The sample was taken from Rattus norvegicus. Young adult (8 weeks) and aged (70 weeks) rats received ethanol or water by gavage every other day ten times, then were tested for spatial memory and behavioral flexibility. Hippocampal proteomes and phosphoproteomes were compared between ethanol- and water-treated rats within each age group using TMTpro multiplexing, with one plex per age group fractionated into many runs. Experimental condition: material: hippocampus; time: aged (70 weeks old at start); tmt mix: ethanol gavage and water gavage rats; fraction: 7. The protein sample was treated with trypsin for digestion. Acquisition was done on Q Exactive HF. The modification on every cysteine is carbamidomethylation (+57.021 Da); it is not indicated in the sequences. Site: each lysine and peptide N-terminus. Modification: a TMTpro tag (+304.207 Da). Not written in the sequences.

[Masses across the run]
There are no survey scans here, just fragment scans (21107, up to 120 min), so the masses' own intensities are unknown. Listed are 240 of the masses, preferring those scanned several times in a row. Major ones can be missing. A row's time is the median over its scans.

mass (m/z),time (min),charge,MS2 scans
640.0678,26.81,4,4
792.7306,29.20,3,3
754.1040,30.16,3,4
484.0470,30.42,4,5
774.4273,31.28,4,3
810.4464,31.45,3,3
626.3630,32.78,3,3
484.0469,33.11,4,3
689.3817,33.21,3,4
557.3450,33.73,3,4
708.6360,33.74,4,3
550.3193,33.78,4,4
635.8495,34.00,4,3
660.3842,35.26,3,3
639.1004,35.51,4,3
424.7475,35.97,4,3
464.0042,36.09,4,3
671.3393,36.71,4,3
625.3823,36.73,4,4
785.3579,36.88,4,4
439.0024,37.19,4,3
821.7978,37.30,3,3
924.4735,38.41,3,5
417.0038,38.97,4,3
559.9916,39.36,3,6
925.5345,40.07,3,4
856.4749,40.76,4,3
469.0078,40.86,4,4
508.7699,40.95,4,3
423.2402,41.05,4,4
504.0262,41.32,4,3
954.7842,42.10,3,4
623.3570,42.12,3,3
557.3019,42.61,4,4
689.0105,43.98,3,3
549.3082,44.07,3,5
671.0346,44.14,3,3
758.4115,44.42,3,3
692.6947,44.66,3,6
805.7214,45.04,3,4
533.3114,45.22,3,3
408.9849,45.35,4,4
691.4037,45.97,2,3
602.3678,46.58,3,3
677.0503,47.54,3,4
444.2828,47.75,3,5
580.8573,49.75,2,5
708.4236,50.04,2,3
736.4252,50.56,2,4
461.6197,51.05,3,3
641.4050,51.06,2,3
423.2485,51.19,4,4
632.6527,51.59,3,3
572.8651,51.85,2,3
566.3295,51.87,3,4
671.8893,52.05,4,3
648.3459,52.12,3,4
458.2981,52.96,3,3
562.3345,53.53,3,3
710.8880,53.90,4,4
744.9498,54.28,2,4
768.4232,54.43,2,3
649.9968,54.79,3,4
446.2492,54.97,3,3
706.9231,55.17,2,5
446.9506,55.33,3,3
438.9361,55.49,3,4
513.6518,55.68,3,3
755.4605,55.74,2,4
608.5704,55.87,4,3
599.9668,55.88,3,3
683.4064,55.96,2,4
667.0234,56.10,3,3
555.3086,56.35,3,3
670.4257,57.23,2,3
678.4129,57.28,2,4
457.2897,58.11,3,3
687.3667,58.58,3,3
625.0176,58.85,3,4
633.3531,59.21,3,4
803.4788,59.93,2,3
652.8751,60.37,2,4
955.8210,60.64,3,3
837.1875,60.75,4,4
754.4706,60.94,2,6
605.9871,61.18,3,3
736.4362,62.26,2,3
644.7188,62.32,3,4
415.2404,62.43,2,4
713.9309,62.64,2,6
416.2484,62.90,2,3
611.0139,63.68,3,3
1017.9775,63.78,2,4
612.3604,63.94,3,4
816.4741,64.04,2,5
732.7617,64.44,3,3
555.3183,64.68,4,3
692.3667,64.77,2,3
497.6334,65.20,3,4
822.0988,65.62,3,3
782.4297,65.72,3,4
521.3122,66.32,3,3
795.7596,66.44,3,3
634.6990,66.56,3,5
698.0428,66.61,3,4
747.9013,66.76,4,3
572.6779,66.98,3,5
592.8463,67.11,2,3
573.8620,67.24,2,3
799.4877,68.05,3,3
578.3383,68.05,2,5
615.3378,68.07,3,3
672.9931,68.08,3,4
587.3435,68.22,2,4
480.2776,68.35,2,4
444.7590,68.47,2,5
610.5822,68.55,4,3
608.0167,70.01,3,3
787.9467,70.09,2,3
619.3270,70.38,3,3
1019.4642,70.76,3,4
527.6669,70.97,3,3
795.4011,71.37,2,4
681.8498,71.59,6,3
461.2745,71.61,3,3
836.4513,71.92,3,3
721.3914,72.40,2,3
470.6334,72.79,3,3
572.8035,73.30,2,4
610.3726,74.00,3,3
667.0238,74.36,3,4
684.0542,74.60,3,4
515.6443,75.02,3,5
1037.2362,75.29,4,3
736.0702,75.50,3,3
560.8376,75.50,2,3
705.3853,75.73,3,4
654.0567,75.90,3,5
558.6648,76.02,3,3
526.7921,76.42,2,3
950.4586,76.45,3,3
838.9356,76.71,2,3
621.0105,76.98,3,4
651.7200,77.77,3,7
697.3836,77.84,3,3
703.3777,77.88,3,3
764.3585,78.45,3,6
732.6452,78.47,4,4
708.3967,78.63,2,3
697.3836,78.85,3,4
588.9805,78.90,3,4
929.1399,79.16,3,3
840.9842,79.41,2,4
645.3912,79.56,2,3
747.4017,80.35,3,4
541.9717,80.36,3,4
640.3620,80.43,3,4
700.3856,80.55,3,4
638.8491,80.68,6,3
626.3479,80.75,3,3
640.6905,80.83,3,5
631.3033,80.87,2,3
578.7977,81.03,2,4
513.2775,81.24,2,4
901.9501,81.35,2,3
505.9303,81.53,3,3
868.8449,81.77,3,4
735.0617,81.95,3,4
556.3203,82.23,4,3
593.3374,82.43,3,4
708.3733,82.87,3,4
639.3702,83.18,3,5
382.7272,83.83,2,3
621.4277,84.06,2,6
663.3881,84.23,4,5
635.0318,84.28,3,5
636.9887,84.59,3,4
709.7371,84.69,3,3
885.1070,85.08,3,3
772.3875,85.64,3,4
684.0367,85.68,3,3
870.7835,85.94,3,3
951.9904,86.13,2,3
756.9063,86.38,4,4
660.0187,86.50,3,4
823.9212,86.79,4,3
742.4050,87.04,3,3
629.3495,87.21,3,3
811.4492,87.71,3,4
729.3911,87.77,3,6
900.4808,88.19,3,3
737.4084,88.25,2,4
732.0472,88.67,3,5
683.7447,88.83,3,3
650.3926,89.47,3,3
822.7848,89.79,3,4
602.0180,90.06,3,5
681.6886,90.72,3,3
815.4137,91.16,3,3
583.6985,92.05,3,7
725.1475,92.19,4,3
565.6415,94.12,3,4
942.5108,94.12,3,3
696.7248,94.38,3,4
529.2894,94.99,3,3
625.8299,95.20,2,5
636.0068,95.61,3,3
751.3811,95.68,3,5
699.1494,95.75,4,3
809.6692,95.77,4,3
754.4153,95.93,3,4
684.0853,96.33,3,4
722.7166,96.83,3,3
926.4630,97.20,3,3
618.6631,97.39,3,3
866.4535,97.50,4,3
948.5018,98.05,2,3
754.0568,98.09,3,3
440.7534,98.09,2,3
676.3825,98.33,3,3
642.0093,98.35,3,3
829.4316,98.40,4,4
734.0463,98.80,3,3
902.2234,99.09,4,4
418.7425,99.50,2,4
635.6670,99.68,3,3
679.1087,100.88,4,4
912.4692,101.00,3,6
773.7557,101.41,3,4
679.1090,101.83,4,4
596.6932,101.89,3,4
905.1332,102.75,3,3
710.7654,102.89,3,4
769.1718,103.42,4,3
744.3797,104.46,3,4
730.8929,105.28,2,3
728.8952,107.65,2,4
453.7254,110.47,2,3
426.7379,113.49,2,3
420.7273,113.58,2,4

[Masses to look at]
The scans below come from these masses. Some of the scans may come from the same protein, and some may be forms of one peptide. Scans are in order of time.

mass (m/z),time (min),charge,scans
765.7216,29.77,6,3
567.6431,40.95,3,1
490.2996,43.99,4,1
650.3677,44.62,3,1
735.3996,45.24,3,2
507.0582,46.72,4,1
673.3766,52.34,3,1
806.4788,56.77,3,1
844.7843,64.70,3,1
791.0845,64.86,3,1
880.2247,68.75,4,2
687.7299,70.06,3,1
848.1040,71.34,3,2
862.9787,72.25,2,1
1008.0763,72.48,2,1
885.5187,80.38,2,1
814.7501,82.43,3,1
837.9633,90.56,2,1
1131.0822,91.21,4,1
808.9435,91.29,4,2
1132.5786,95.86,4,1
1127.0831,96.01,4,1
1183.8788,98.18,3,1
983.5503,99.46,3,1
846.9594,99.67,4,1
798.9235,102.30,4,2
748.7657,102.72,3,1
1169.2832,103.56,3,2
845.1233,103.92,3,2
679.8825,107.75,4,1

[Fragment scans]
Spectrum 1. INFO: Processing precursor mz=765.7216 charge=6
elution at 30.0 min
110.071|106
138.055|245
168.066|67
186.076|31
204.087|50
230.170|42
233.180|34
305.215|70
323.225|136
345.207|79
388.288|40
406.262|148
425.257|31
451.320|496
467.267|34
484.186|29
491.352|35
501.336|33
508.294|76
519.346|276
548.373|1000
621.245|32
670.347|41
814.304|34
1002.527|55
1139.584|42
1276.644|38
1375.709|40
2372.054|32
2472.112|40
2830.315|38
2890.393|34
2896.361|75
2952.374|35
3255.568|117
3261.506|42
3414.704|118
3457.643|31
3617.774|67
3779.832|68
Best candidate: none found

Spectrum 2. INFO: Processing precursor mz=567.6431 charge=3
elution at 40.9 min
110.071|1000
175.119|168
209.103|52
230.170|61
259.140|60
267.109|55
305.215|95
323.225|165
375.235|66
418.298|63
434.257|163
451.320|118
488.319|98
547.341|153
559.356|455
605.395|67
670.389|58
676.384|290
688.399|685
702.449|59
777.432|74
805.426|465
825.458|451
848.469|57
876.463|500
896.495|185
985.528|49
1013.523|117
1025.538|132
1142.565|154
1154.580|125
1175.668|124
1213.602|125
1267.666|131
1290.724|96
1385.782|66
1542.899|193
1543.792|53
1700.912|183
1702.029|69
Best candidate: ELEEAHEAIVTR, 99%
From: KN motif and ankyrin repeat domains 3 (Kank3, F7FCJ4)
Fragment assignments:
m/z 110.071: Imm-H
m/z 175.119: y1+
m/z 209.103: AH internal
m/z 259.140: y2-NH3+
m/z 267.109: HE internal
m/z 305.215: whole tag
m/z 375.235: y3+
m/z 434.257: b1+
m/z 488.319: y4+
m/z 547.341: b2+
m/z 559.356: y5+
m/z 670.389: y6-H2O+
m/z 676.384: b3+
m/z 688.399: y6+
m/z 777.432: a4+
m/z 805.426: b4+
m/z 825.458: y7+
m/z 848.469: a5+
m/z 876.463: b5+
m/z 896.495: y8+
m/z 985.528: a6+
m/z 1013.523: b6+
m/z 1025.538: y9+
m/z 1142.565: b7+
m/z 1154.580: y10+
m/z 1213.602: b8+
m/z 1267.666: y11+
m/z 1700.912: precursor+

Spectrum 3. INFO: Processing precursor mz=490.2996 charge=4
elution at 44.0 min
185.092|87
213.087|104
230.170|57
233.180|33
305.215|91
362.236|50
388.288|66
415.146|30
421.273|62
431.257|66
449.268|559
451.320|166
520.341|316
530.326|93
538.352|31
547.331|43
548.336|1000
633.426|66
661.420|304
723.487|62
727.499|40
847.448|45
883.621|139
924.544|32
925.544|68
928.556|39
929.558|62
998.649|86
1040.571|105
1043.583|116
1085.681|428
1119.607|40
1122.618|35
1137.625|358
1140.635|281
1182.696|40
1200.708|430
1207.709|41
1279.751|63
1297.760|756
Best candidate: GSVLPDSDKK, 99%
From: Sterol carrier protein 2 (Scp2, P11915)
Fragment assignments:
m/z 185.092: PD-CO internal
m/z 213.087: PD internal
m/z 305.215: whole tag
m/z 362.236: b1+
m/z 415.146: PDSD internal
m/z 421.273: a2+
m/z 431.257: b2-H2O+
m/z 449.268: b2+
m/z 451.320: y1+
m/z 520.341: a3+
m/z 530.326: b3-H2O+
m/z 548.336: b3+
m/z 633.426: a4+
m/z 661.420: b4+
m/z 847.448: PDSDK internal
m/z 883.621: y2+
m/z 998.649: y3+
m/z 1085.681: y4+
m/z 1182.696: y5-H2O+
m/z 1200.708: y5+
m/z 1279.751: y6-H2O+
m/z 1297.760: y6+

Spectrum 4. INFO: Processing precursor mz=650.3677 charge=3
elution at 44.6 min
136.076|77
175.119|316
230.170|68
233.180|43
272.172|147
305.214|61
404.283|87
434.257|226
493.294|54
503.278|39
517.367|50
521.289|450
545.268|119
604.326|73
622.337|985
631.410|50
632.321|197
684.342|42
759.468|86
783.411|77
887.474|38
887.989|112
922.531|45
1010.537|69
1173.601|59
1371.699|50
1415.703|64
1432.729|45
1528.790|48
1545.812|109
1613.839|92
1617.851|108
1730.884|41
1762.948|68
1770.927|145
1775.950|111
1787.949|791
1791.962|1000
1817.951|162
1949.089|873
Best candidate: VINQYQVVRPSADR, 99%
From: Ubiquitin carboxyl-terminal hydrolase 10 (Usp10, Q3KR59)
Fragment assignments:
m/z 136.076: Imm-Y
m/z 175.119: y1+
m/z 305.214: whole tag
m/z 404.283: b1+
m/z 517.367: b2+
m/z 545.268: y5+
m/z 631.410: b3+
m/z 684.342: y6-NH3+
m/z 759.468: b4+
m/z 783.411: y7-NH3+
m/z 887.989: b13++
m/z 922.531: b5+
m/z 1010.537: y9-NH3+
m/z 1173.601: y10-NH3+
m/z 1415.703: y12-NH3+
m/z 1432.729: y12+
m/z 1528.790: y13-NH3+
m/z 1545.812: y13+
m/z 1949.089: precursor+

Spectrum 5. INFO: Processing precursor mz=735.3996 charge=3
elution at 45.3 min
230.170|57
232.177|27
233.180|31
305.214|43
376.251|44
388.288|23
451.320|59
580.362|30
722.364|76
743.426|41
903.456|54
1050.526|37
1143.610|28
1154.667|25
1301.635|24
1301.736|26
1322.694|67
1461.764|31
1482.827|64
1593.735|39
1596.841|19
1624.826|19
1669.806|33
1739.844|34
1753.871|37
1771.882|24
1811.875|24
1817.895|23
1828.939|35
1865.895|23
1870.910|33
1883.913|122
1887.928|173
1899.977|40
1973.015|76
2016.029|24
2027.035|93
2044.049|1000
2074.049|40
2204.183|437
Best candidate: ASGSDKFCYEK, 99%
From: ADAM metallopeptidase domain 23 (Adam23, A0A8I6AMQ9)
Fragment assignments:
m/z 305.214: whole tag
m/z 376.251: b1+
m/z 451.320: y1+
m/z 580.362: y2+
m/z 722.364: b5+
m/z 743.426: y3+
m/z 903.456: y4+
m/z 1050.526: y5+
m/z 1154.667: b6+
m/z 1301.736: b7+
m/z 1461.764: b8+
m/z 1482.827: y6+
m/z 1596.841: a9+
m/z 1624.826: b9+
m/z 1753.871: b10+
m/z 1828.939: y10+
m/z 2204.183: precursor+

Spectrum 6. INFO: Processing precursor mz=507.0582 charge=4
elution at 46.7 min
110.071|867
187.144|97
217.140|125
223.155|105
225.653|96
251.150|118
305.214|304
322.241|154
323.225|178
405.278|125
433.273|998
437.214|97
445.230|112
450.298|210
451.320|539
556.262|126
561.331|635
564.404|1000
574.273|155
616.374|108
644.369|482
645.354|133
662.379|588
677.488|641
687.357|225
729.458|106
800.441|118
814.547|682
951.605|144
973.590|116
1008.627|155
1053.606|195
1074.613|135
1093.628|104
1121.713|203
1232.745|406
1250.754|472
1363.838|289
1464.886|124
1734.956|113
Best candidate: QQTIELGHHILK, 99%
From: Protein TANC2 (Tanc2, F1LTE0)
Fragment assignments:
m/z 110.071: Imm-H
m/z 223.155: HI-CO internal
m/z 251.150: HI internal
m/z 305.214: whole tag
m/z 405.278: a1+
m/z 433.273: b1+
m/z 437.214: ELGH internal
m/z 445.230: LGHH internal
m/z 451.320: y1+
m/z 561.331: b2+
m/z 564.404: y2+
m/z 644.369: b3-H2O+
m/z 645.354: b3-NH3+
m/z 662.379: b3+
m/z 677.488: y3+
m/z 814.547: y4+
m/z 951.605: y5+
m/z 1008.627: y6+
m/z 1074.613: b7+
m/z 1121.713: y7+
m/z 1232.745: y8-H2O+
m/z 1250.754: y8+
m/z 1363.838: y9+
m/z 1464.886: y10+

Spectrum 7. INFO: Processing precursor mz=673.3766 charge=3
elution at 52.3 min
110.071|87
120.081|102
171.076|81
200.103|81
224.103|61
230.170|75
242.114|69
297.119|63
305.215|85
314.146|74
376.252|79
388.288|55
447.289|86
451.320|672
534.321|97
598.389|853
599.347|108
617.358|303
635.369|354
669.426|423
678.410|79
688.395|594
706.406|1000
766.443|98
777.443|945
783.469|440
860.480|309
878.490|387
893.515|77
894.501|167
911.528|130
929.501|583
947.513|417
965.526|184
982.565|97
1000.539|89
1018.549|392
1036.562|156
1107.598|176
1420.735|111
Best candidate: AASTAATSAAQNAFK, 99%
From: Secretory carrier-associated membrane protein 1 (Scamp1, P56603)
Fragment assignments:
m/z 120.081: Imm-F
m/z 200.103: AQ internal
m/z 305.215: whole tag
m/z 314.146: AQN internal
m/z 376.252: b1+
m/z 447.289: b2+
m/z 451.320: y1+
m/z 534.321: b3+
m/z 598.389: y2+
m/z 617.358: b4-H2O+
m/z 635.369: b4+
m/z 669.426: y3+
m/z 678.410: a5+
m/z 688.395: b5-H2O+
m/z 706.406: b5+
m/z 766.443: y4-NH3+
m/z 777.443: b6+
m/z 783.469: y4+
m/z 860.480: b7-H2O+
m/z 878.490: b7+
m/z 894.501: y5-NH3+
m/z 911.528: y5+
m/z 947.513: b8-H2O+
m/z 965.526: b8+
m/z 982.565: y6+
m/z 1018.549: b9-H2O+
m/z 1036.562: b9+
m/z 1107.598: b10+
m/z 1420.735: b13+

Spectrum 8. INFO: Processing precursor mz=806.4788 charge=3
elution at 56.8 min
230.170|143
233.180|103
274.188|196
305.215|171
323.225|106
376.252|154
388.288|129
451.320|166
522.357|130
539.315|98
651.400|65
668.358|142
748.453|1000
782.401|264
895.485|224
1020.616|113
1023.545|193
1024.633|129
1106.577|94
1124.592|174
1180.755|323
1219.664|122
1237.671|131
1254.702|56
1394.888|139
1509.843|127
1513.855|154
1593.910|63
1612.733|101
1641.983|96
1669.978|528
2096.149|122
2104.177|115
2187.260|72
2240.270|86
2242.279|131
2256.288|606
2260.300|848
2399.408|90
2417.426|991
Best candidate: AYENLQTIKPEAK, 99%
From: Dual specificity protein phosphatase 12 (Dusp12, Q9JIM4)
Fragment assignments:
m/z 305.215: whole tag
m/z 376.252: b1+
m/z 451.320: y1+
m/z 522.357: y2+
m/z 539.315: b2+
m/z 651.400: y3+
m/z 668.358: b3+
m/z 748.453: y4+
m/z 782.401: b4+
m/z 895.485: b5+
m/z 1023.545: b6+
m/z 1106.577: b7-H2O+
m/z 1124.592: b7+
m/z 1180.755: y5+
m/z 1219.664: b8-H2O+
m/z 1237.671: b8+
m/z 1394.888: y7+
m/z 1641.983: a9+
m/z 1669.978: b9+
m/z 2417.426: precursor+

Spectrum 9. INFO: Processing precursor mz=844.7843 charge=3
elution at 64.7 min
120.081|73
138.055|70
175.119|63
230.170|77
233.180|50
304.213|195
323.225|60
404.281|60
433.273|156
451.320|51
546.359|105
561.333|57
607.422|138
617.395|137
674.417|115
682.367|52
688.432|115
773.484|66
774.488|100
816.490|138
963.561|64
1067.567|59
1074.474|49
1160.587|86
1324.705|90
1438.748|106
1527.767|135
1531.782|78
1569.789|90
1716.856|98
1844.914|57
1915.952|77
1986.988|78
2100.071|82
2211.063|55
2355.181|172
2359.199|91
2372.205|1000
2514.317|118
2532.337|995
Best candidate: QLAAQFMNGSLSEEDKR, 99%
From: BH3-interacting domain death agonist (Bid, Q9JLT6)
Fragment assignments:
m/z 120.081: Imm-F
m/z 175.119: y1+
m/z 304.213: y2++
m/z 433.273: b1+
m/z 546.359: b2+
m/z 607.422: y2+
m/z 617.395: b3+
m/z 688.432: b4+
m/z 816.490: b5+
m/z 963.561: b6+
m/z 1067.567: y6+
m/z 1324.705: y9+
m/z 1438.748: y10+
m/z 1569.789: y11+
m/z 1716.856: y12+
m/z 1844.914: y13+
m/z 1915.952: y14+
m/z 1986.988: y15+
m/z 2100.071: y16+
m/z 2532.337: precursor+

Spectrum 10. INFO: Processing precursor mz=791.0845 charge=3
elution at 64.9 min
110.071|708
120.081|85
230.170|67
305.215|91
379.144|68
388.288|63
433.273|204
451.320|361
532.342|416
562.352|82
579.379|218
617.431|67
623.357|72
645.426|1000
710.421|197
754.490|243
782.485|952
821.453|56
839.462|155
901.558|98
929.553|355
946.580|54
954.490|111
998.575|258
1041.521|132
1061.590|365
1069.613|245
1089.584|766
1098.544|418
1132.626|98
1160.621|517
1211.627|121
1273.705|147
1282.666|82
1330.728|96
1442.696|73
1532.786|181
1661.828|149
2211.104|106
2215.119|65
Best candidate: QVLHFCALGSDEMQK, 99%
From: IQ motif and SEC7 domain-containing protein 3 (Iqsec3, Q76M68)
Fragment assignments:
m/z 110.071: Imm-H
m/z 120.081: Imm-F
m/z 305.215: whole tag
m/z 379.144: FCA internal
m/z 433.273: b1+
m/z 451.320: y1+
m/z 532.342: b2+
m/z 562.352: y2-NH3+
m/z 579.379: y2+
m/z 617.431: a3+
m/z 645.426: b3+
m/z 710.421: y3+
m/z 754.490: a4+
m/z 782.485: b4+
m/z 821.453: y4-H2O+
m/z 839.462: y4+
m/z 901.558: a5+
m/z 929.553: b5+
m/z 954.490: y5+
m/z 1041.521: y6+
m/z 1061.590: a6+
m/z 1089.584: b6+
m/z 1098.544: y7+
m/z 1132.626: a7+
m/z 1160.621: b7+
m/z 1211.627: y8+
m/z 1273.705: b8+
m/z 1282.666: y9+
m/z 1330.728: b9+
m/z 1442.696: y10+
m/z 1532.786: b11+
m/z 1661.828: b12+

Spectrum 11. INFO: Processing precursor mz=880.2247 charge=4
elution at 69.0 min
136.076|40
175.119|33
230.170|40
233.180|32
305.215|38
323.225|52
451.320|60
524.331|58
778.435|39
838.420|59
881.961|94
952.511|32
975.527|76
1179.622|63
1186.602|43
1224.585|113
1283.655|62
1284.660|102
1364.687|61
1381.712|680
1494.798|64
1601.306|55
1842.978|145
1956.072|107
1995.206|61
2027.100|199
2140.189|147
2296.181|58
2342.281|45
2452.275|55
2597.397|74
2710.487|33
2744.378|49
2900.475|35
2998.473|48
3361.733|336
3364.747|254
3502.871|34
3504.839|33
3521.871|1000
Best candidate: unassigned

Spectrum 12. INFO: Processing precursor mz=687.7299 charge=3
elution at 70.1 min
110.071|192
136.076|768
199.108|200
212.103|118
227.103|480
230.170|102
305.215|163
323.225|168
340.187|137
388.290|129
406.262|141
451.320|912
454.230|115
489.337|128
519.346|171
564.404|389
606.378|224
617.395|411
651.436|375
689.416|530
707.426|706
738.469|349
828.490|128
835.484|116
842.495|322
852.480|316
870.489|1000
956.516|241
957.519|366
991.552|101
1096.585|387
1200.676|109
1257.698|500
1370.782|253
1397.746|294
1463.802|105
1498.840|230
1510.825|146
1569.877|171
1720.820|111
Best candidate: TLSTYPELNSSIK, 99%
From: Similar to Vacuolar protein sorting 26 homolog (VPS26 protein homolog), isoform CRA_a (Vps26b, M0R4K2)
Fragment assignments:
m/z 136.076: Imm-Y
m/z 199.108: PE-CO internal
m/z 227.103: PE internal
m/z 305.215: whole tag
m/z 340.187: PEL internal
m/z 406.262: b1+
m/z 451.320: y1+
m/z 454.230: PELN internal
m/z 519.346: b2+
m/z 564.404: y2+
m/z 606.378: b3+
m/z 651.436: y3+
m/z 689.416: b4-H2O+
m/z 707.426: b4+
m/z 738.469: y4+
m/z 835.484: y5-NH3+
m/z 842.495: a5+
m/z 852.480: b5-H2O+
m/z 870.489: b5+
m/z 1096.585: b7+

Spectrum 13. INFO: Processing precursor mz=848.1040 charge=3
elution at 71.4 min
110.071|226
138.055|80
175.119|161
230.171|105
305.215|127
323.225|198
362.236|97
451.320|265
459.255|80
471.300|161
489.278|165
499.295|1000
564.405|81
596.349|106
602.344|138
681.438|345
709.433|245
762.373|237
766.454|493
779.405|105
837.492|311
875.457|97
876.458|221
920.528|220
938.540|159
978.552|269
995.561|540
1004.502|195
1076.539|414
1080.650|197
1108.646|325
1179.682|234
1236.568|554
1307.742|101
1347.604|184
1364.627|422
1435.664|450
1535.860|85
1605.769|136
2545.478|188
Best candidate: GHPLGATGLAQCAELCWQLR, 99%
From: Sterol carrier protein 2 (Scp2, P11915)
Fragment assignments:
m/z 110.071: Imm-H
m/z 175.119: y1+
m/z 305.215: whole tag
m/z 362.236: b1+
m/z 471.300: a2+
m/z 489.278: b8-H2O++
m/z 499.295: b2+
m/z 596.349: b3+
m/z 602.344: y4+
m/z 681.438: a4+
m/z 709.433: b4+
m/z 762.373: y5+
m/z 766.454: b5+
m/z 837.492: b6+
m/z 875.457: y6+
m/z 920.528: b7-H2O+
m/z 938.540: b7+
m/z 995.561: b8+
m/z 1004.502: y7+
m/z 1080.650: a9+
m/z 1108.646: b9+
m/z 1179.682: b10+
m/z 1307.742: b11+

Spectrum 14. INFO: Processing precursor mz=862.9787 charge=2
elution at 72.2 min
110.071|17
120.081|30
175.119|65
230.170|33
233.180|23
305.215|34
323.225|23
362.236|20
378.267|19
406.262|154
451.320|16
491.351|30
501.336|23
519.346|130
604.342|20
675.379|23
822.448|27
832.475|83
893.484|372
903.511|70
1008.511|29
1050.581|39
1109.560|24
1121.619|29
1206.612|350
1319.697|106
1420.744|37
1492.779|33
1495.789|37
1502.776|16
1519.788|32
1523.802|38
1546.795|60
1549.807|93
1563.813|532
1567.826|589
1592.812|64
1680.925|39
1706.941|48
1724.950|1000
Best candidate: TLPTDAFAGTSLAR, 99%
From: SLIT and NTRK-like family, member 3 (Slitrk3, D4A062)
Fragment assignments:
m/z 120.081: Imm-F
m/z 175.119: y1+
m/z 305.215: whole tag
m/z 378.267: a1+
m/z 406.262: b1+
m/z 491.351: a2+
m/z 501.336: b2-H2O+
m/z 519.346: b2+
m/z 604.342: y6+
m/z 675.379: y7+
m/z 822.448: y8+
m/z 832.475: b5+
m/z 893.484: y9+
m/z 903.511: b6+
m/z 1008.511: y10+
m/z 1050.581: b7+
m/z 1109.560: y11+
m/z 1121.619: b8+
m/z 1206.612: y12+
m/z 1319.697: y13+
m/z 1724.950: precursor+

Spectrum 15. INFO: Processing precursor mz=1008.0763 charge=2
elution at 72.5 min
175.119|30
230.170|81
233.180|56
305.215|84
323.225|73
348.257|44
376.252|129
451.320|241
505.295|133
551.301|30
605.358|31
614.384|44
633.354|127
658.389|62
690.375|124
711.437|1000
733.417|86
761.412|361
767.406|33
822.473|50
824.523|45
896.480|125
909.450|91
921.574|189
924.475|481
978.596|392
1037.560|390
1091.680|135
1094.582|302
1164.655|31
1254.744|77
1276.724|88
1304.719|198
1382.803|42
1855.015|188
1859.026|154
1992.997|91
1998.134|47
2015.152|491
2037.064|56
Best candidate: AEQGAYLGPLPYK, 99%
From: Alpha-1-macroglobulin (A1m, Q63041)
Fragment assignments:
m/z 305.215: whole tag
m/z 348.257: a1+
m/z 376.252: b1+
m/z 451.320: y1+
m/z 505.295: b2+
m/z 605.358: a3+
m/z 614.384: y2+
m/z 633.354: b3+
m/z 690.375: b4+
m/z 711.437: y3+
m/z 733.417: a5+
m/z 761.412: b5+
m/z 824.523: y4+
m/z 896.480: a6+
m/z 921.574: y5+
m/z 924.475: b6+
m/z 978.596: y6+
m/z 1037.560: b7+
m/z 1091.680: y7+
m/z 1094.582: b8+
m/z 1254.744: y8+
m/z 1276.724: a10+
m/z 1304.719: b10+
m/z 1382.803: y10+
m/z 2015.152: precursor+

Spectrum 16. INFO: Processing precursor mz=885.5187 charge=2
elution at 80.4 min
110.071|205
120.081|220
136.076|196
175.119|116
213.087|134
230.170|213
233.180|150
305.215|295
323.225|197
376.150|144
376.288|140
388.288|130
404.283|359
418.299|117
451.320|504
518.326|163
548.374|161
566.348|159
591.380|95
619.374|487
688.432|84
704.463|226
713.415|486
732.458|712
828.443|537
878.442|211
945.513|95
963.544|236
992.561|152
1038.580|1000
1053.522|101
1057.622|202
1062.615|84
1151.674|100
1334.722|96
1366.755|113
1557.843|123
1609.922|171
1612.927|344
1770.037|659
Best candidate: VNTLPLN[Deamidated]FDK, 99%
From: Alpha-1-macroglobulin (A1m, Q63041)
Fragment assignments:
m/z 120.081: Imm-F
m/z 305.215: whole tag
m/z 376.288: a1+
m/z 404.283: b1+
m/z 451.320: y1+
m/z 518.326: b2+
m/z 566.348: y2+
m/z 591.380: a3+
m/z 619.374: b3+
m/z 704.463: a4+
m/z 713.415: y3+
m/z 732.458: b4+
m/z 828.443: y4+
m/z 1038.580: y6+
m/z 1057.622: b7+
m/z 1151.674: y7+
m/z 1366.755: y9+
m/z 1770.037: precursor+

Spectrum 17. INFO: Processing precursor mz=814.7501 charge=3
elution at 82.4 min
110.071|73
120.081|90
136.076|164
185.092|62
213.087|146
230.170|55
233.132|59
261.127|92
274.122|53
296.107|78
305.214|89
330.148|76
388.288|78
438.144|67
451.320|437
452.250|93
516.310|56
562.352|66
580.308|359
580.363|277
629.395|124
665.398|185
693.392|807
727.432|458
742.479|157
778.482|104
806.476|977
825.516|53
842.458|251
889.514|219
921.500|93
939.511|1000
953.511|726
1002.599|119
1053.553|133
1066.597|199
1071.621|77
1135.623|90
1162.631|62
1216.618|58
Best candidate: M[Oxidation]QLIM[Oxidation]LCYNPDFEK, 99%
From: Glutathione S-transferase Mu 1 (Gstm1, P04905)
Fragment assignments:
m/z 120.081: Imm-F
m/z 136.076: Imm-Y
m/z 185.092: PD-CO internal
m/z 213.087: PD internal
m/z 233.132: IM[Oxidation]-CO internal
m/z 261.127: IM[Oxidation] internal
m/z 274.122: LC internal
m/z 305.214: whole tag
m/z 438.144: CYN internal
m/z 451.320: y1+
m/z 452.250: b1+
m/z 516.310: b2-CH4SO+
m/z 562.352: y2-H2O+
m/z 580.308: b2+
m/z 580.363: y2+
m/z 629.395: b3-CH4SO+
m/z 665.398: a3+
m/z 693.392: b3+
m/z 727.432: y3+
m/z 742.479: b4-CH4SO+
m/z 778.482: a4+
m/z 806.476: b4+
m/z 842.458: y4+
m/z 889.514: b5-CH4SO+
m/z 921.500: y5-H2O+
m/z 939.511: y5+
m/z 953.511: b5+
m/z 1002.599: b6-CH4SO+
m/z 1053.553: y6+
m/z 1066.597: b6+
m/z 1162.631: b7-CH4SO+
m/z 1216.618: y7+

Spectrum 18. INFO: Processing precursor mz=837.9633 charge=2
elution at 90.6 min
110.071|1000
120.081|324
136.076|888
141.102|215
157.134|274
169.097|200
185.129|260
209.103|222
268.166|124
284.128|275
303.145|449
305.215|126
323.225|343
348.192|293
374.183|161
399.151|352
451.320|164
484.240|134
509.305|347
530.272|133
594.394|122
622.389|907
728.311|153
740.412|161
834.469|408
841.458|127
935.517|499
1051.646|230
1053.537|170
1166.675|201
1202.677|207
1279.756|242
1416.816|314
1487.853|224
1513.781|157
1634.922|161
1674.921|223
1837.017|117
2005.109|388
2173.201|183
Best candidate: GFIPDTPIGVAHF, 99%
From: IQ motif and SEC7 domain-containing protein 3 (Iqsec3, Q76M68)
Fragment assignments:
m/z 110.071: Imm-H
m/z 120.081: Imm-F
m/z 209.103: AH internal
m/z 268.166: PIG internal
m/z 303.145: y2+
m/z 305.215: whole tag
m/z 374.183: y3+
m/z 509.305: b2+
m/z 530.272: y5+
m/z 594.394: a3+
m/z 622.389: b3+
m/z 740.412: y7+
m/z 834.469: b5+
m/z 841.458: y8+
m/z 935.517: b6+
m/z 1053.537: y10+
m/z 1202.677: b9+
m/z 1674.921: precursor+

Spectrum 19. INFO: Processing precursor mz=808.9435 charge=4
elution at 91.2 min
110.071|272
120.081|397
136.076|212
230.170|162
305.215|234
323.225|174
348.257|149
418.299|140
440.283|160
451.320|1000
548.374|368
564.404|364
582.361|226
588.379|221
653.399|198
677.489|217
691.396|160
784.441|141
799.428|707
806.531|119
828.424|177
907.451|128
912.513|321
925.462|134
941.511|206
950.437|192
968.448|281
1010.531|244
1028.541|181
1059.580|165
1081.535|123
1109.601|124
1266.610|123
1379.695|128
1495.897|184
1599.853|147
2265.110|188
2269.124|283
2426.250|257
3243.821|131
Best candidate: EIHDLFLSFDDTPLGAASLAQVHK, 90%
From: AarF domain-containing protein kinase 1 (Adck1, A0A8I5Y874)
Fragment assignments:
m/z 110.071: Imm-H
m/z 120.081: Imm-F
m/z 305.215: whole tag
m/z 451.320: y1+
m/z 588.379: y2+
m/z 799.428: b4+
m/z 912.513: b5+
m/z 1059.580: b6+
m/z 1495.897: y12+

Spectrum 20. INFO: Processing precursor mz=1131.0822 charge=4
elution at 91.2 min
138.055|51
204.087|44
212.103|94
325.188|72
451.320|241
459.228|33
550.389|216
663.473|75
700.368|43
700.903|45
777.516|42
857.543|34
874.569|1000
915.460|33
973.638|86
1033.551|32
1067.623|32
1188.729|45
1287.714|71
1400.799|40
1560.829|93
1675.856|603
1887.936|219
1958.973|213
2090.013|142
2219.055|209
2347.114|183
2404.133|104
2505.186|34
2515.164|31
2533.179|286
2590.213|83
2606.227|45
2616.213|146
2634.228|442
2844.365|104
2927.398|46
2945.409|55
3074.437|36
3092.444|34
Best candidate: QTRPVQSWLCDPDAMEQGETPLTM[Oxidation]LQSQVPNIVK, 99%
From: Cullin-associated NEDD8-dissociated protein 1 (Cand1, P97536)
Fragment assignments:
m/z 212.103: PN internal
m/z 325.188: PVQ internal
m/z 451.320: y1+
m/z 459.228: PLTM[Oxidation] internal
m/z 550.389: y2+
m/z 663.473: y3+
m/z 700.368: PLTM[Oxidation]LQ internal
m/z 700.903: b9++
m/z 777.516: y4+
m/z 857.543: y5-NH3+
m/z 874.569: y5+
m/z 973.638: y6+
m/z 1188.729: y8+
m/z 1287.714: b8+
m/z 1400.799: b9+
m/z 1560.829: b10+
m/z 1675.856: b11+
m/z 1887.936: b13+
m/z 1958.973: b14+
m/z 2090.013: b15+
m/z 2219.055: b16+
m/z 2347.114: b17+
m/z 2404.133: b18+
m/z 2505.186: a19+
m/z 2515.164: b19-H2O+
m/z 2533.179: b19+
m/z 2606.227: a20+
m/z 2616.213: b20-H2O+
m/z 2634.228: b20+
m/z 2844.365: b22+
m/z 2927.398: b23-H2O+
m/z 2945.409: b23+
m/z 3074.437: b24-H2O+
m/z 3092.444: b24+

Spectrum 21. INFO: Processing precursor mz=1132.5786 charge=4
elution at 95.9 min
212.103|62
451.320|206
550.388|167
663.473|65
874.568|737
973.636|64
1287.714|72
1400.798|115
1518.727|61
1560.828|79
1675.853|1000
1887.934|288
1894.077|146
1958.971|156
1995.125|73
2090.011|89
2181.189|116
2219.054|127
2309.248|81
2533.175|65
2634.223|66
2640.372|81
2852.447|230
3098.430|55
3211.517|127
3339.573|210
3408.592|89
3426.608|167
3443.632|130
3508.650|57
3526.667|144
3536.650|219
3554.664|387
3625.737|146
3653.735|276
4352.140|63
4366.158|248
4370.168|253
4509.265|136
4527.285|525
Best candidate: none found

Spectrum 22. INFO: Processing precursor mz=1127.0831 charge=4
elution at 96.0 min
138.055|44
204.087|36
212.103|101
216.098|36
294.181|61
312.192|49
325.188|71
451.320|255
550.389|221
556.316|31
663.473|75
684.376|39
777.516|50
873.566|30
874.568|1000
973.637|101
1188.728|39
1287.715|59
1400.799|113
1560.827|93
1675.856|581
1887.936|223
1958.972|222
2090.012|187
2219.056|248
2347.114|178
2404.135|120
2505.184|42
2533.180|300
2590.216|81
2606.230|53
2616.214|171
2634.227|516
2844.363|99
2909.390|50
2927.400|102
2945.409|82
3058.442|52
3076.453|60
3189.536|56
Against scan 20, this peptide measures about 16.00 Da lighter. The peaks in common include that scan's b23+, y1+, y2+, y3+, y4+, y5+, y6+ and y8+. Shifted by that mass: scan 20's b24+ to 3076.453.
Best candidate: QTRPVQSWLCDPDAMEQGETPLTMLQSQVPNIVK, 99%
From: Cullin-associated NEDD8-dissociated protein 1 (Cand1, P97536)
Fragment assignments:
m/z 212.103: PN internal
m/z 216.098: QS internal
m/z 294.181: TPL-H2O internal
m/z 312.192: TPL internal
m/z 325.188: PVQ internal
m/z 451.320: y1+
m/z 550.389: y2+
m/z 556.316: PLTML internal
m/z 663.473: y3+
m/z 684.376: PLTMLQ internal
m/z 777.516: y4+
m/z 874.568: y5+
m/z 973.637: y6+
m/z 1188.728: y8+
m/z 1287.715: b8+
m/z 1400.799: b9+
m/z 1560.827: b10+
m/z 1675.856: b11+
m/z 1887.936: b13+
m/z 1958.972: b14+
m/z 2090.012: b15+
m/z 2219.056: b16+
m/z 2347.114: b17+
m/z 2404.135: b18+
m/z 2505.184: a19+
m/z 2533.180: b19+
m/z 2606.230: a20+
m/z 2616.214: b20-H2O+
m/z 2634.227: b20+
m/z 2844.363: b22+
m/z 2927.400: b23-H2O+
m/z 2945.409: b23+
m/z 3058.442: b24-H2O+
m/z 3076.453: b24+
m/z 3189.536: b25+

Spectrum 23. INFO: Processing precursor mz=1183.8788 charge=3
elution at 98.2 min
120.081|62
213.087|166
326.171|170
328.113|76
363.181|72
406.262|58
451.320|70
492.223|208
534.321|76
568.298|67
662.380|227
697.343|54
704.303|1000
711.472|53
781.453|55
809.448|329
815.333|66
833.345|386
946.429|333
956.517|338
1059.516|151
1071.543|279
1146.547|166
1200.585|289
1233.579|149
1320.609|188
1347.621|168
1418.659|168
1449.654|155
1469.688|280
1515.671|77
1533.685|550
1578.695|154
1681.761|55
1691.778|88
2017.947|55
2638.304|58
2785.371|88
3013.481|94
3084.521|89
Best candidate: TQQFFDEM[Oxidation]ADPDLLEESSSLLEPN[Deamidated]EMGR, 98%
From: V-type proton ATPase 116 kDa subunit a 1 (Atp6v0a1, P25286)
Fragment assignments:
m/z 120.081: Imm-F
m/z 213.087: DP internal
m/z 326.171: PDL internal
m/z 328.113: DPD internal
m/z 363.181: y3+
m/z 406.262: b1+
m/z 492.223: y4+
m/z 534.321: b2+
m/z 568.298: PDLLE internal
m/z 662.380: b3+
m/z 697.343: PDLLEE internal
m/z 704.303: y6+
m/z 781.453: a4+
m/z 809.448: b4+
m/z 815.333: y7-H2O+
m/z 833.345: y7+
m/z 946.429: y8+
m/z 956.517: b5+
m/z 1059.516: y9+
m/z 1071.543: b6+
m/z 1146.547: y10+
m/z 1200.585: b7+
m/z 1233.579: y11+
m/z 1320.609: y12+
m/z 1347.621: b8+
m/z 1418.659: b9+
m/z 1449.654: y13+
m/z 1469.688: b10-CH4SO+
m/z 1515.671: b10-H2O+
m/z 1533.685: b10+
m/z 1578.695: y14+
m/z 1681.761: b12-CH4SO+
m/z 1691.778: y15+

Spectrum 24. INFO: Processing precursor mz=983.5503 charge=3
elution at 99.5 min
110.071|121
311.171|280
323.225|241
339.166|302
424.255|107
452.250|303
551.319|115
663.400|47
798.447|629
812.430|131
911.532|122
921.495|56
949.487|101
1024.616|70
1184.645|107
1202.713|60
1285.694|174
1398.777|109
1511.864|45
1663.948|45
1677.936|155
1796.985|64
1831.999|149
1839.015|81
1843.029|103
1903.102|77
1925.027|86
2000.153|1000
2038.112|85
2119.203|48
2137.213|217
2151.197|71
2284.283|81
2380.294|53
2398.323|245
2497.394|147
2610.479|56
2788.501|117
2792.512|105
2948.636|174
Best candidate: QGGLLVN[Ammonia-loss]FHPSILTCLLPQLTSPR, 25% / Q[Ammonia-loss]GGLLVNFHPSILTCLLPQLTSPR, 10%
Localization is not certain.
From: Cullin-associated NEDD8-dissociated protein 1 (Cand1, P97536), if the peptide is right
Fragment assignments, assuming the first:
m/z 110.071: Imm-H
m/z 798.447: y7+
m/z 911.532: y8+
m/z 1024.616: y9+
m/z 1184.645: y10+
m/z 1285.694: y11+
m/z 1398.777: y12+
m/z 1511.864: y13+
m/z 1663.948: b13+
m/z 1677.936: y15-H2O+
m/z 1925.027: b15+
m/z 2038.112: b16+
m/z 2151.197: b17+
m/z 2948.636: precursor+

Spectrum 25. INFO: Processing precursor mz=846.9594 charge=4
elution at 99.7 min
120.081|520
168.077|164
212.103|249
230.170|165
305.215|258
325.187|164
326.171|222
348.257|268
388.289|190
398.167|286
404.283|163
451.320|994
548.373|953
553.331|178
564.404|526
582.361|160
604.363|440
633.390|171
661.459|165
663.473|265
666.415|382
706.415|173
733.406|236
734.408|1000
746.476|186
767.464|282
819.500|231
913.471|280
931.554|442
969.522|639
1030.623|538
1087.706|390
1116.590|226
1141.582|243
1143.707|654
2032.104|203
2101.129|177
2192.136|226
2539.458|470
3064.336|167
Best candidate: VTQILQSPAFREDLECLIQEQMK, 90%
From: Gamma-adducin (Add3, Q62847)
Fragment assignments:
m/z 120.081: Imm-F
m/z 305.215: whole tag
m/z 404.283: b1+
m/z 451.320: y1+
m/z 582.361: y2+
m/z 633.390: b3+
m/z 746.476: b4+
m/z 2032.104: b15+
m/z 2192.136: b16+
Likely also present: VTIAQGGVLPNIQAVLLPK, 3+, precursor 847.20. Ions: y2+ 548.373, y3+ 661.459, b7+ 931.554, b8+ 1030.623, b9+ 1143.707

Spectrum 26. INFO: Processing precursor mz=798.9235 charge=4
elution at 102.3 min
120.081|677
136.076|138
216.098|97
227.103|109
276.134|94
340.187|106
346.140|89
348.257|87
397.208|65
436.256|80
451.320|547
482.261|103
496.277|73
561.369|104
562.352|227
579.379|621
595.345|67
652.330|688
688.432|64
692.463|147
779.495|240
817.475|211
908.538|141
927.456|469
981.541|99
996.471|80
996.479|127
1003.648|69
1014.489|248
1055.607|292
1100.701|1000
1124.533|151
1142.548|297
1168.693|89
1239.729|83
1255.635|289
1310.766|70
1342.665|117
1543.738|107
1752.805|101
Best candidate: MSEFQSQISSNPELAAIFESIQK, 99%
From: Cullin-associated NEDD8-dissociated protein 1 (Cand1, P97536)
Fragment assignments:
m/z 120.081: Imm-F
m/z 216.098: QS internal
m/z 227.103: PE internal
m/z 276.134: FQ internal
m/z 340.187: PEL internal
m/z 436.256: b1+
m/z 451.320: y1+
m/z 482.261: PELAA internal
m/z 561.369: y2-H2O+
m/z 562.352: y2-NH3+
m/z 579.379: y2+
m/z 595.345: PELAAI internal
m/z 652.330: b3+
m/z 692.463: y3+
m/z 779.495: y4+
m/z 908.538: y5+
m/z 927.456: b5+
m/z 996.479: b6-H2O+
m/z 1014.489: b6+
m/z 1055.607: y6+
m/z 1124.533: b7-H2O+
m/z 1142.548: b7+
m/z 1168.693: y7+
m/z 1239.729: y8+
m/z 1255.635: b8+
m/z 1310.766: y9+
m/z 1342.665: b9+
m/z 1543.738: b11+
m/z 1752.805: b13-NH3+

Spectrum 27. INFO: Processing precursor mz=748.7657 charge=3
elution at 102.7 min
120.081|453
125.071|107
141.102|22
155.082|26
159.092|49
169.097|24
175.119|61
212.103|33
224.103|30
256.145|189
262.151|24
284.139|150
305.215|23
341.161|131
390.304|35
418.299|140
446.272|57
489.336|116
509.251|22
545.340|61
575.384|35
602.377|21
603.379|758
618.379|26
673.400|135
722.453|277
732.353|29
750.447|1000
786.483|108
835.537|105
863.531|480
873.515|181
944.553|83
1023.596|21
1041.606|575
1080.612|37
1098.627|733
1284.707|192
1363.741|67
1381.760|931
Best candidate: LANFIPWGPASIQVALSR, 99%
From: Tubulin gamma-1 chain (Tubg1, P83888)
Fragment assignments:
m/z 120.081: Imm-F
m/z 141.102: PA-CO internal
m/z 155.082: GP internal
m/z 159.092: Imm-W
m/z 169.097: PA internal
m/z 175.119: y1+
m/z 256.145: PW-CO internal
m/z 262.151: y2+
m/z 284.139: PW internal
m/z 305.215: whole tag
m/z 341.161: PWG internal
m/z 390.304: a1+
m/z 418.299: b1+
m/z 446.272: y4+
m/z 489.336: b2+
m/z 509.251: PWGPA internal
m/z 545.340: y5+
m/z 575.384: a3+
m/z 603.379: b3+
m/z 673.400: y6+
m/z 722.453: a4+
m/z 750.447: b4+
m/z 786.483: y7+
m/z 835.537: a5+
m/z 863.531: b5+
m/z 873.515: y8+
m/z 944.553: y9+
m/z 1023.596: y10-H2O+
m/z 1041.606: y10+
m/z 1080.612: y11-H2O+
m/z 1098.627: y11+
m/z 1284.707: y12+
m/z 1363.741: y13-H2O+
m/z 1381.760: y13+

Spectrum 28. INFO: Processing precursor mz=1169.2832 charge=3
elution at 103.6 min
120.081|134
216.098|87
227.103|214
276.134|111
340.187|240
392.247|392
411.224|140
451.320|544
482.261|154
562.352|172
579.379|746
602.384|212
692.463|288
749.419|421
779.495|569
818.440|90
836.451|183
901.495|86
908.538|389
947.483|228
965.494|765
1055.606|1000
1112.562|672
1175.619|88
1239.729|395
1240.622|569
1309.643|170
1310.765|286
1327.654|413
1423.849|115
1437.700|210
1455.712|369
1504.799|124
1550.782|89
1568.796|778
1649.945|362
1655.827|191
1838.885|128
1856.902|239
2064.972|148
Against scan 26, this peptide measures about 313.16 Da heavier. The peaks in common include scan 26's y1+, y2+, y3+, y4+, y5+, y6+, y8+ and y9+. Shifted by that mass: that scan's b1+ to 749.419 (b4+ here), b3+ to 965.494 (b6+ here), b5+ to 1240.622 (b8+ here), b6+ to 1327.654 (b9+ here), b7+ to 1455.712 (b10+ here).
Best candidate: SPLM[Oxidation]SEFQSQISSNPELAAIFESIQK, 99%
From: Cullin-associated NEDD8-dissociated protein 1 (Cand1, P97536)
Fragment assignments:
m/z 120.081: Imm-F
m/z 216.098: QS internal
m/z 227.103: PE internal
m/z 276.134: FQ internal
m/z 340.187: PEL internal
m/z 392.247: b1+
m/z 411.224: PELA internal
m/z 451.320: y1+
m/z 482.261: PELAA internal
m/z 562.352: y2-NH3+
m/z 579.379: y2+
m/z 602.384: b3+
m/z 692.463: y3+
m/z 749.419: b4+
m/z 779.495: y4+
m/z 818.440: b5-H2O+
m/z 836.451: b5+
m/z 901.495: b6-CH4SO+
m/z 908.538: y5+
m/z 947.483: b6-H2O+
m/z 965.494: b6+
m/z 1055.606: y6+
m/z 1112.562: b7+
m/z 1239.729: y8+
m/z 1240.622: b8+
m/z 1309.643: b9-H2O+
m/z 1310.765: y9+
m/z 1327.654: b9+
m/z 1423.849: y10+
m/z 1437.700: b10-H2O+
m/z 1455.712: b10+
m/z 1504.799: b11-CH4SO+
m/z 1550.782: b11-H2O+
m/z 1568.796: b11+
m/z 1649.945: y12+
m/z 1655.827: b12+
m/z 1838.885: b14-H2O+
m/z 1856.902: b14+
m/z 2064.972: b16-H2O+

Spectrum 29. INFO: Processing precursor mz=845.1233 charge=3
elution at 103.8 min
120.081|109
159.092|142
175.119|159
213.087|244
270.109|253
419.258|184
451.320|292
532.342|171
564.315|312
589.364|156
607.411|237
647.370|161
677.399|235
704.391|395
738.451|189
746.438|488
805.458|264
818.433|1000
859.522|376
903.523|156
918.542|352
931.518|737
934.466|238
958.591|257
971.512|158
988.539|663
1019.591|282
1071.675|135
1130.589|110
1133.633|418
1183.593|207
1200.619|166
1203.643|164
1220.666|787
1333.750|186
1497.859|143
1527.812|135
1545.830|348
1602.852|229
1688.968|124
Best candidate: NLGDNLGPDLSNTLQIFLER, 99%
From: Cullin-associated NEDD8-dissociated protein 1 (Cand1, P97536)
Fragment assignments:
m/z 120.081: Imm-F
m/z 175.119: y1+
m/z 213.087: PD internal
m/z 270.109: GPD internal
m/z 419.258: b1+
m/z 532.342: b2+
m/z 564.315: y4+
m/z 589.364: b3+
m/z 677.399: y5+
m/z 704.391: b4+
m/z 805.458: y6+
m/z 818.433: b5+
m/z 903.523: a6+
m/z 918.542: y7+
m/z 931.518: b6+
m/z 971.512: b7-NH3+
m/z 988.539: b7+
m/z 1019.591: y8+
m/z 1133.633: y9+
m/z 1183.593: b9-NH3+
m/z 1200.619: b9+
m/z 1203.643: y10-NH3+
m/z 1220.666: y10+
m/z 1333.750: y11+
m/z 1527.812: y13-H2O+
m/z 1545.830: y13+
m/z 1602.852: y14+

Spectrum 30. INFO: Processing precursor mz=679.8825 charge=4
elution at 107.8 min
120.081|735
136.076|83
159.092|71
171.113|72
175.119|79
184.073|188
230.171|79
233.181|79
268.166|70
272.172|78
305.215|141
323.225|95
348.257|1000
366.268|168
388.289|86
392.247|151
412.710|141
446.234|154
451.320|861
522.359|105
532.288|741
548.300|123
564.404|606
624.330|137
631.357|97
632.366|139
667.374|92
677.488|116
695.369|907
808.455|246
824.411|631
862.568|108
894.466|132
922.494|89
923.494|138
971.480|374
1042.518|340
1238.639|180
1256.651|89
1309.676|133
Best candidate: DQFEFALTAVAEEVNAILK, 99%
From: Receptor-type tyrosine-protein phosphatase-like N (Ptprn, Q63259)
Fragment assignments:
m/z 120.081: Imm-F
m/z 171.113: AV internal
m/z 305.215: whole tag
m/z 392.247: a1+
m/z 451.320: y1+
m/z 548.300: b2+
m/z 564.404: y2+
m/z 667.374: a3+
m/z 677.488: y3+
m/z 695.369: b3+
m/z 824.411: b4+
m/z 862.568: y5+
m/z 971.480: b5+
m/z 1042.518: b6+
m/z 1238.639: b8-H2O+
m/z 1256.651: b8+
m/z 1309.676: b9-H2O+

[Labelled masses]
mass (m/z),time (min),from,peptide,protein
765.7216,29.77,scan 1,unknown,-
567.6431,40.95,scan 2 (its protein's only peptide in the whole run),ELEEAHEAIVTR,Kank3 (rests on one peptide)
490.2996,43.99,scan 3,GSVLPDSDKK,Scp2
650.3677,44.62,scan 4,VINQYQVVRPSADR,Usp10
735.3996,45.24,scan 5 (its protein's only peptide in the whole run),ASGSDKFCYEK,Adam23 (rests on one peptide)
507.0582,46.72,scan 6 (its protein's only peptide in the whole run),QQTIELGHHILK,Tanc2 (rests on one peptide)
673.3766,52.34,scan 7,AASTAATSAAQNAFK,Scamp1
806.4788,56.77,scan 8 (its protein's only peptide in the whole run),AYENLQTIKPEAK,Dusp12 (rests on one peptide)
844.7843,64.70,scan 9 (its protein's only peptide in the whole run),QLAAQFMNGSLSEEDKR,Bid (rests on one peptide)
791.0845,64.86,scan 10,QVLHFCALGSDEMQK,Iqsec3
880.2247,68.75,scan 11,unknown,-
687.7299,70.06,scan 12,TLSTYPELNSSIK,Vps26b
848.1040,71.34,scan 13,GHPLGATGLAQCAELCWQLR,Scp2
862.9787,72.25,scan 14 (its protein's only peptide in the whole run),TLPTDAFAGTSLAR,Slitrk3 (rests on one peptide)
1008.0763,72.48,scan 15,AEQGAYLGPLPYK,A1m
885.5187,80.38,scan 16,VNTLPLN[Deamidated]FDK,A1m
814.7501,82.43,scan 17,M[Oxidation]QLIM[Oxidation]LCYNPDFEK,Gstm1
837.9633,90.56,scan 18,GFIPDTPIGVAHF,Iqsec3
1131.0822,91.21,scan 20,QTRPVQSWLCDPDAMEQGETPLTM[Oxidation]LQSQVPNIVK,Cand1
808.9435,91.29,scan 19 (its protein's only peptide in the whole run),EIHDLFLSFDDTPLGAASLAQVHK,Adck1 (rests on one peptide)
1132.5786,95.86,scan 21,unknown,-
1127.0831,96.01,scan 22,QTRPVQSWLCDPDAMEQGETPLTMLQSQVPNIVK,Cand1
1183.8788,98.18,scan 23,TQQFFDEM[Oxidation]ADPDLLEESSSLLEPN[Deamidated]EMGR,Atp6v0a1
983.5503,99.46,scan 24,QGGLLVN[Ammonia-loss]FHPSILTCLLPQLTSPR (only a guess),"Cand1, if the peptide is right"
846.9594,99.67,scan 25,VTQILQSPAFREDLECLIQEQMK,Add3
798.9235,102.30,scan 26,MSEFQSQISSNPELAAIFESIQK,Cand1
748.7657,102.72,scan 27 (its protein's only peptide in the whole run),LANFIPWGPASIQVALSR,Tubg1 (rests on one peptide)
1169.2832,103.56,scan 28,SPLM[Oxidation]SEFQSQISSNPELAAIFESIQK,Cand1
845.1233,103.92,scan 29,NLGDNLGPDLSNTLQIFLER,Cand1
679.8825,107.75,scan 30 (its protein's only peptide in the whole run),DQFEFALTAVAEEVNAILK,Ptprn (rests on one peptide)

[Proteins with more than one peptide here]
- Scans 3 and 13: 2 peptides of Sterol carrier protein 2 (Scp2, P11915). These scans cover residues 354-373 and 483-492 of its 547 residues.
- Scans 10 and 18: 2 peptides of IQ motif and SEC7 domain-containing protein 3 (Iqsec3, Q76M68). These scans cover residues 679-691 and 957-971 of its 1194 residues.
- Scans 15 and 16: 2 peptides of Alpha-1-macroglobulin (A1m, Q63041). These scans cover residues 625-637 and 1369-1378 of its 1500 residues.
- Scans 20, 22, 26, 28 and 29: 4 peptides of Cullin-associated NEDD8-dissociated protein 1 (Cand1, P97536). These scans cover residues 404-437, 599-618 and 1192-1217 of its 1230 residues. Scan 24 may belong here too.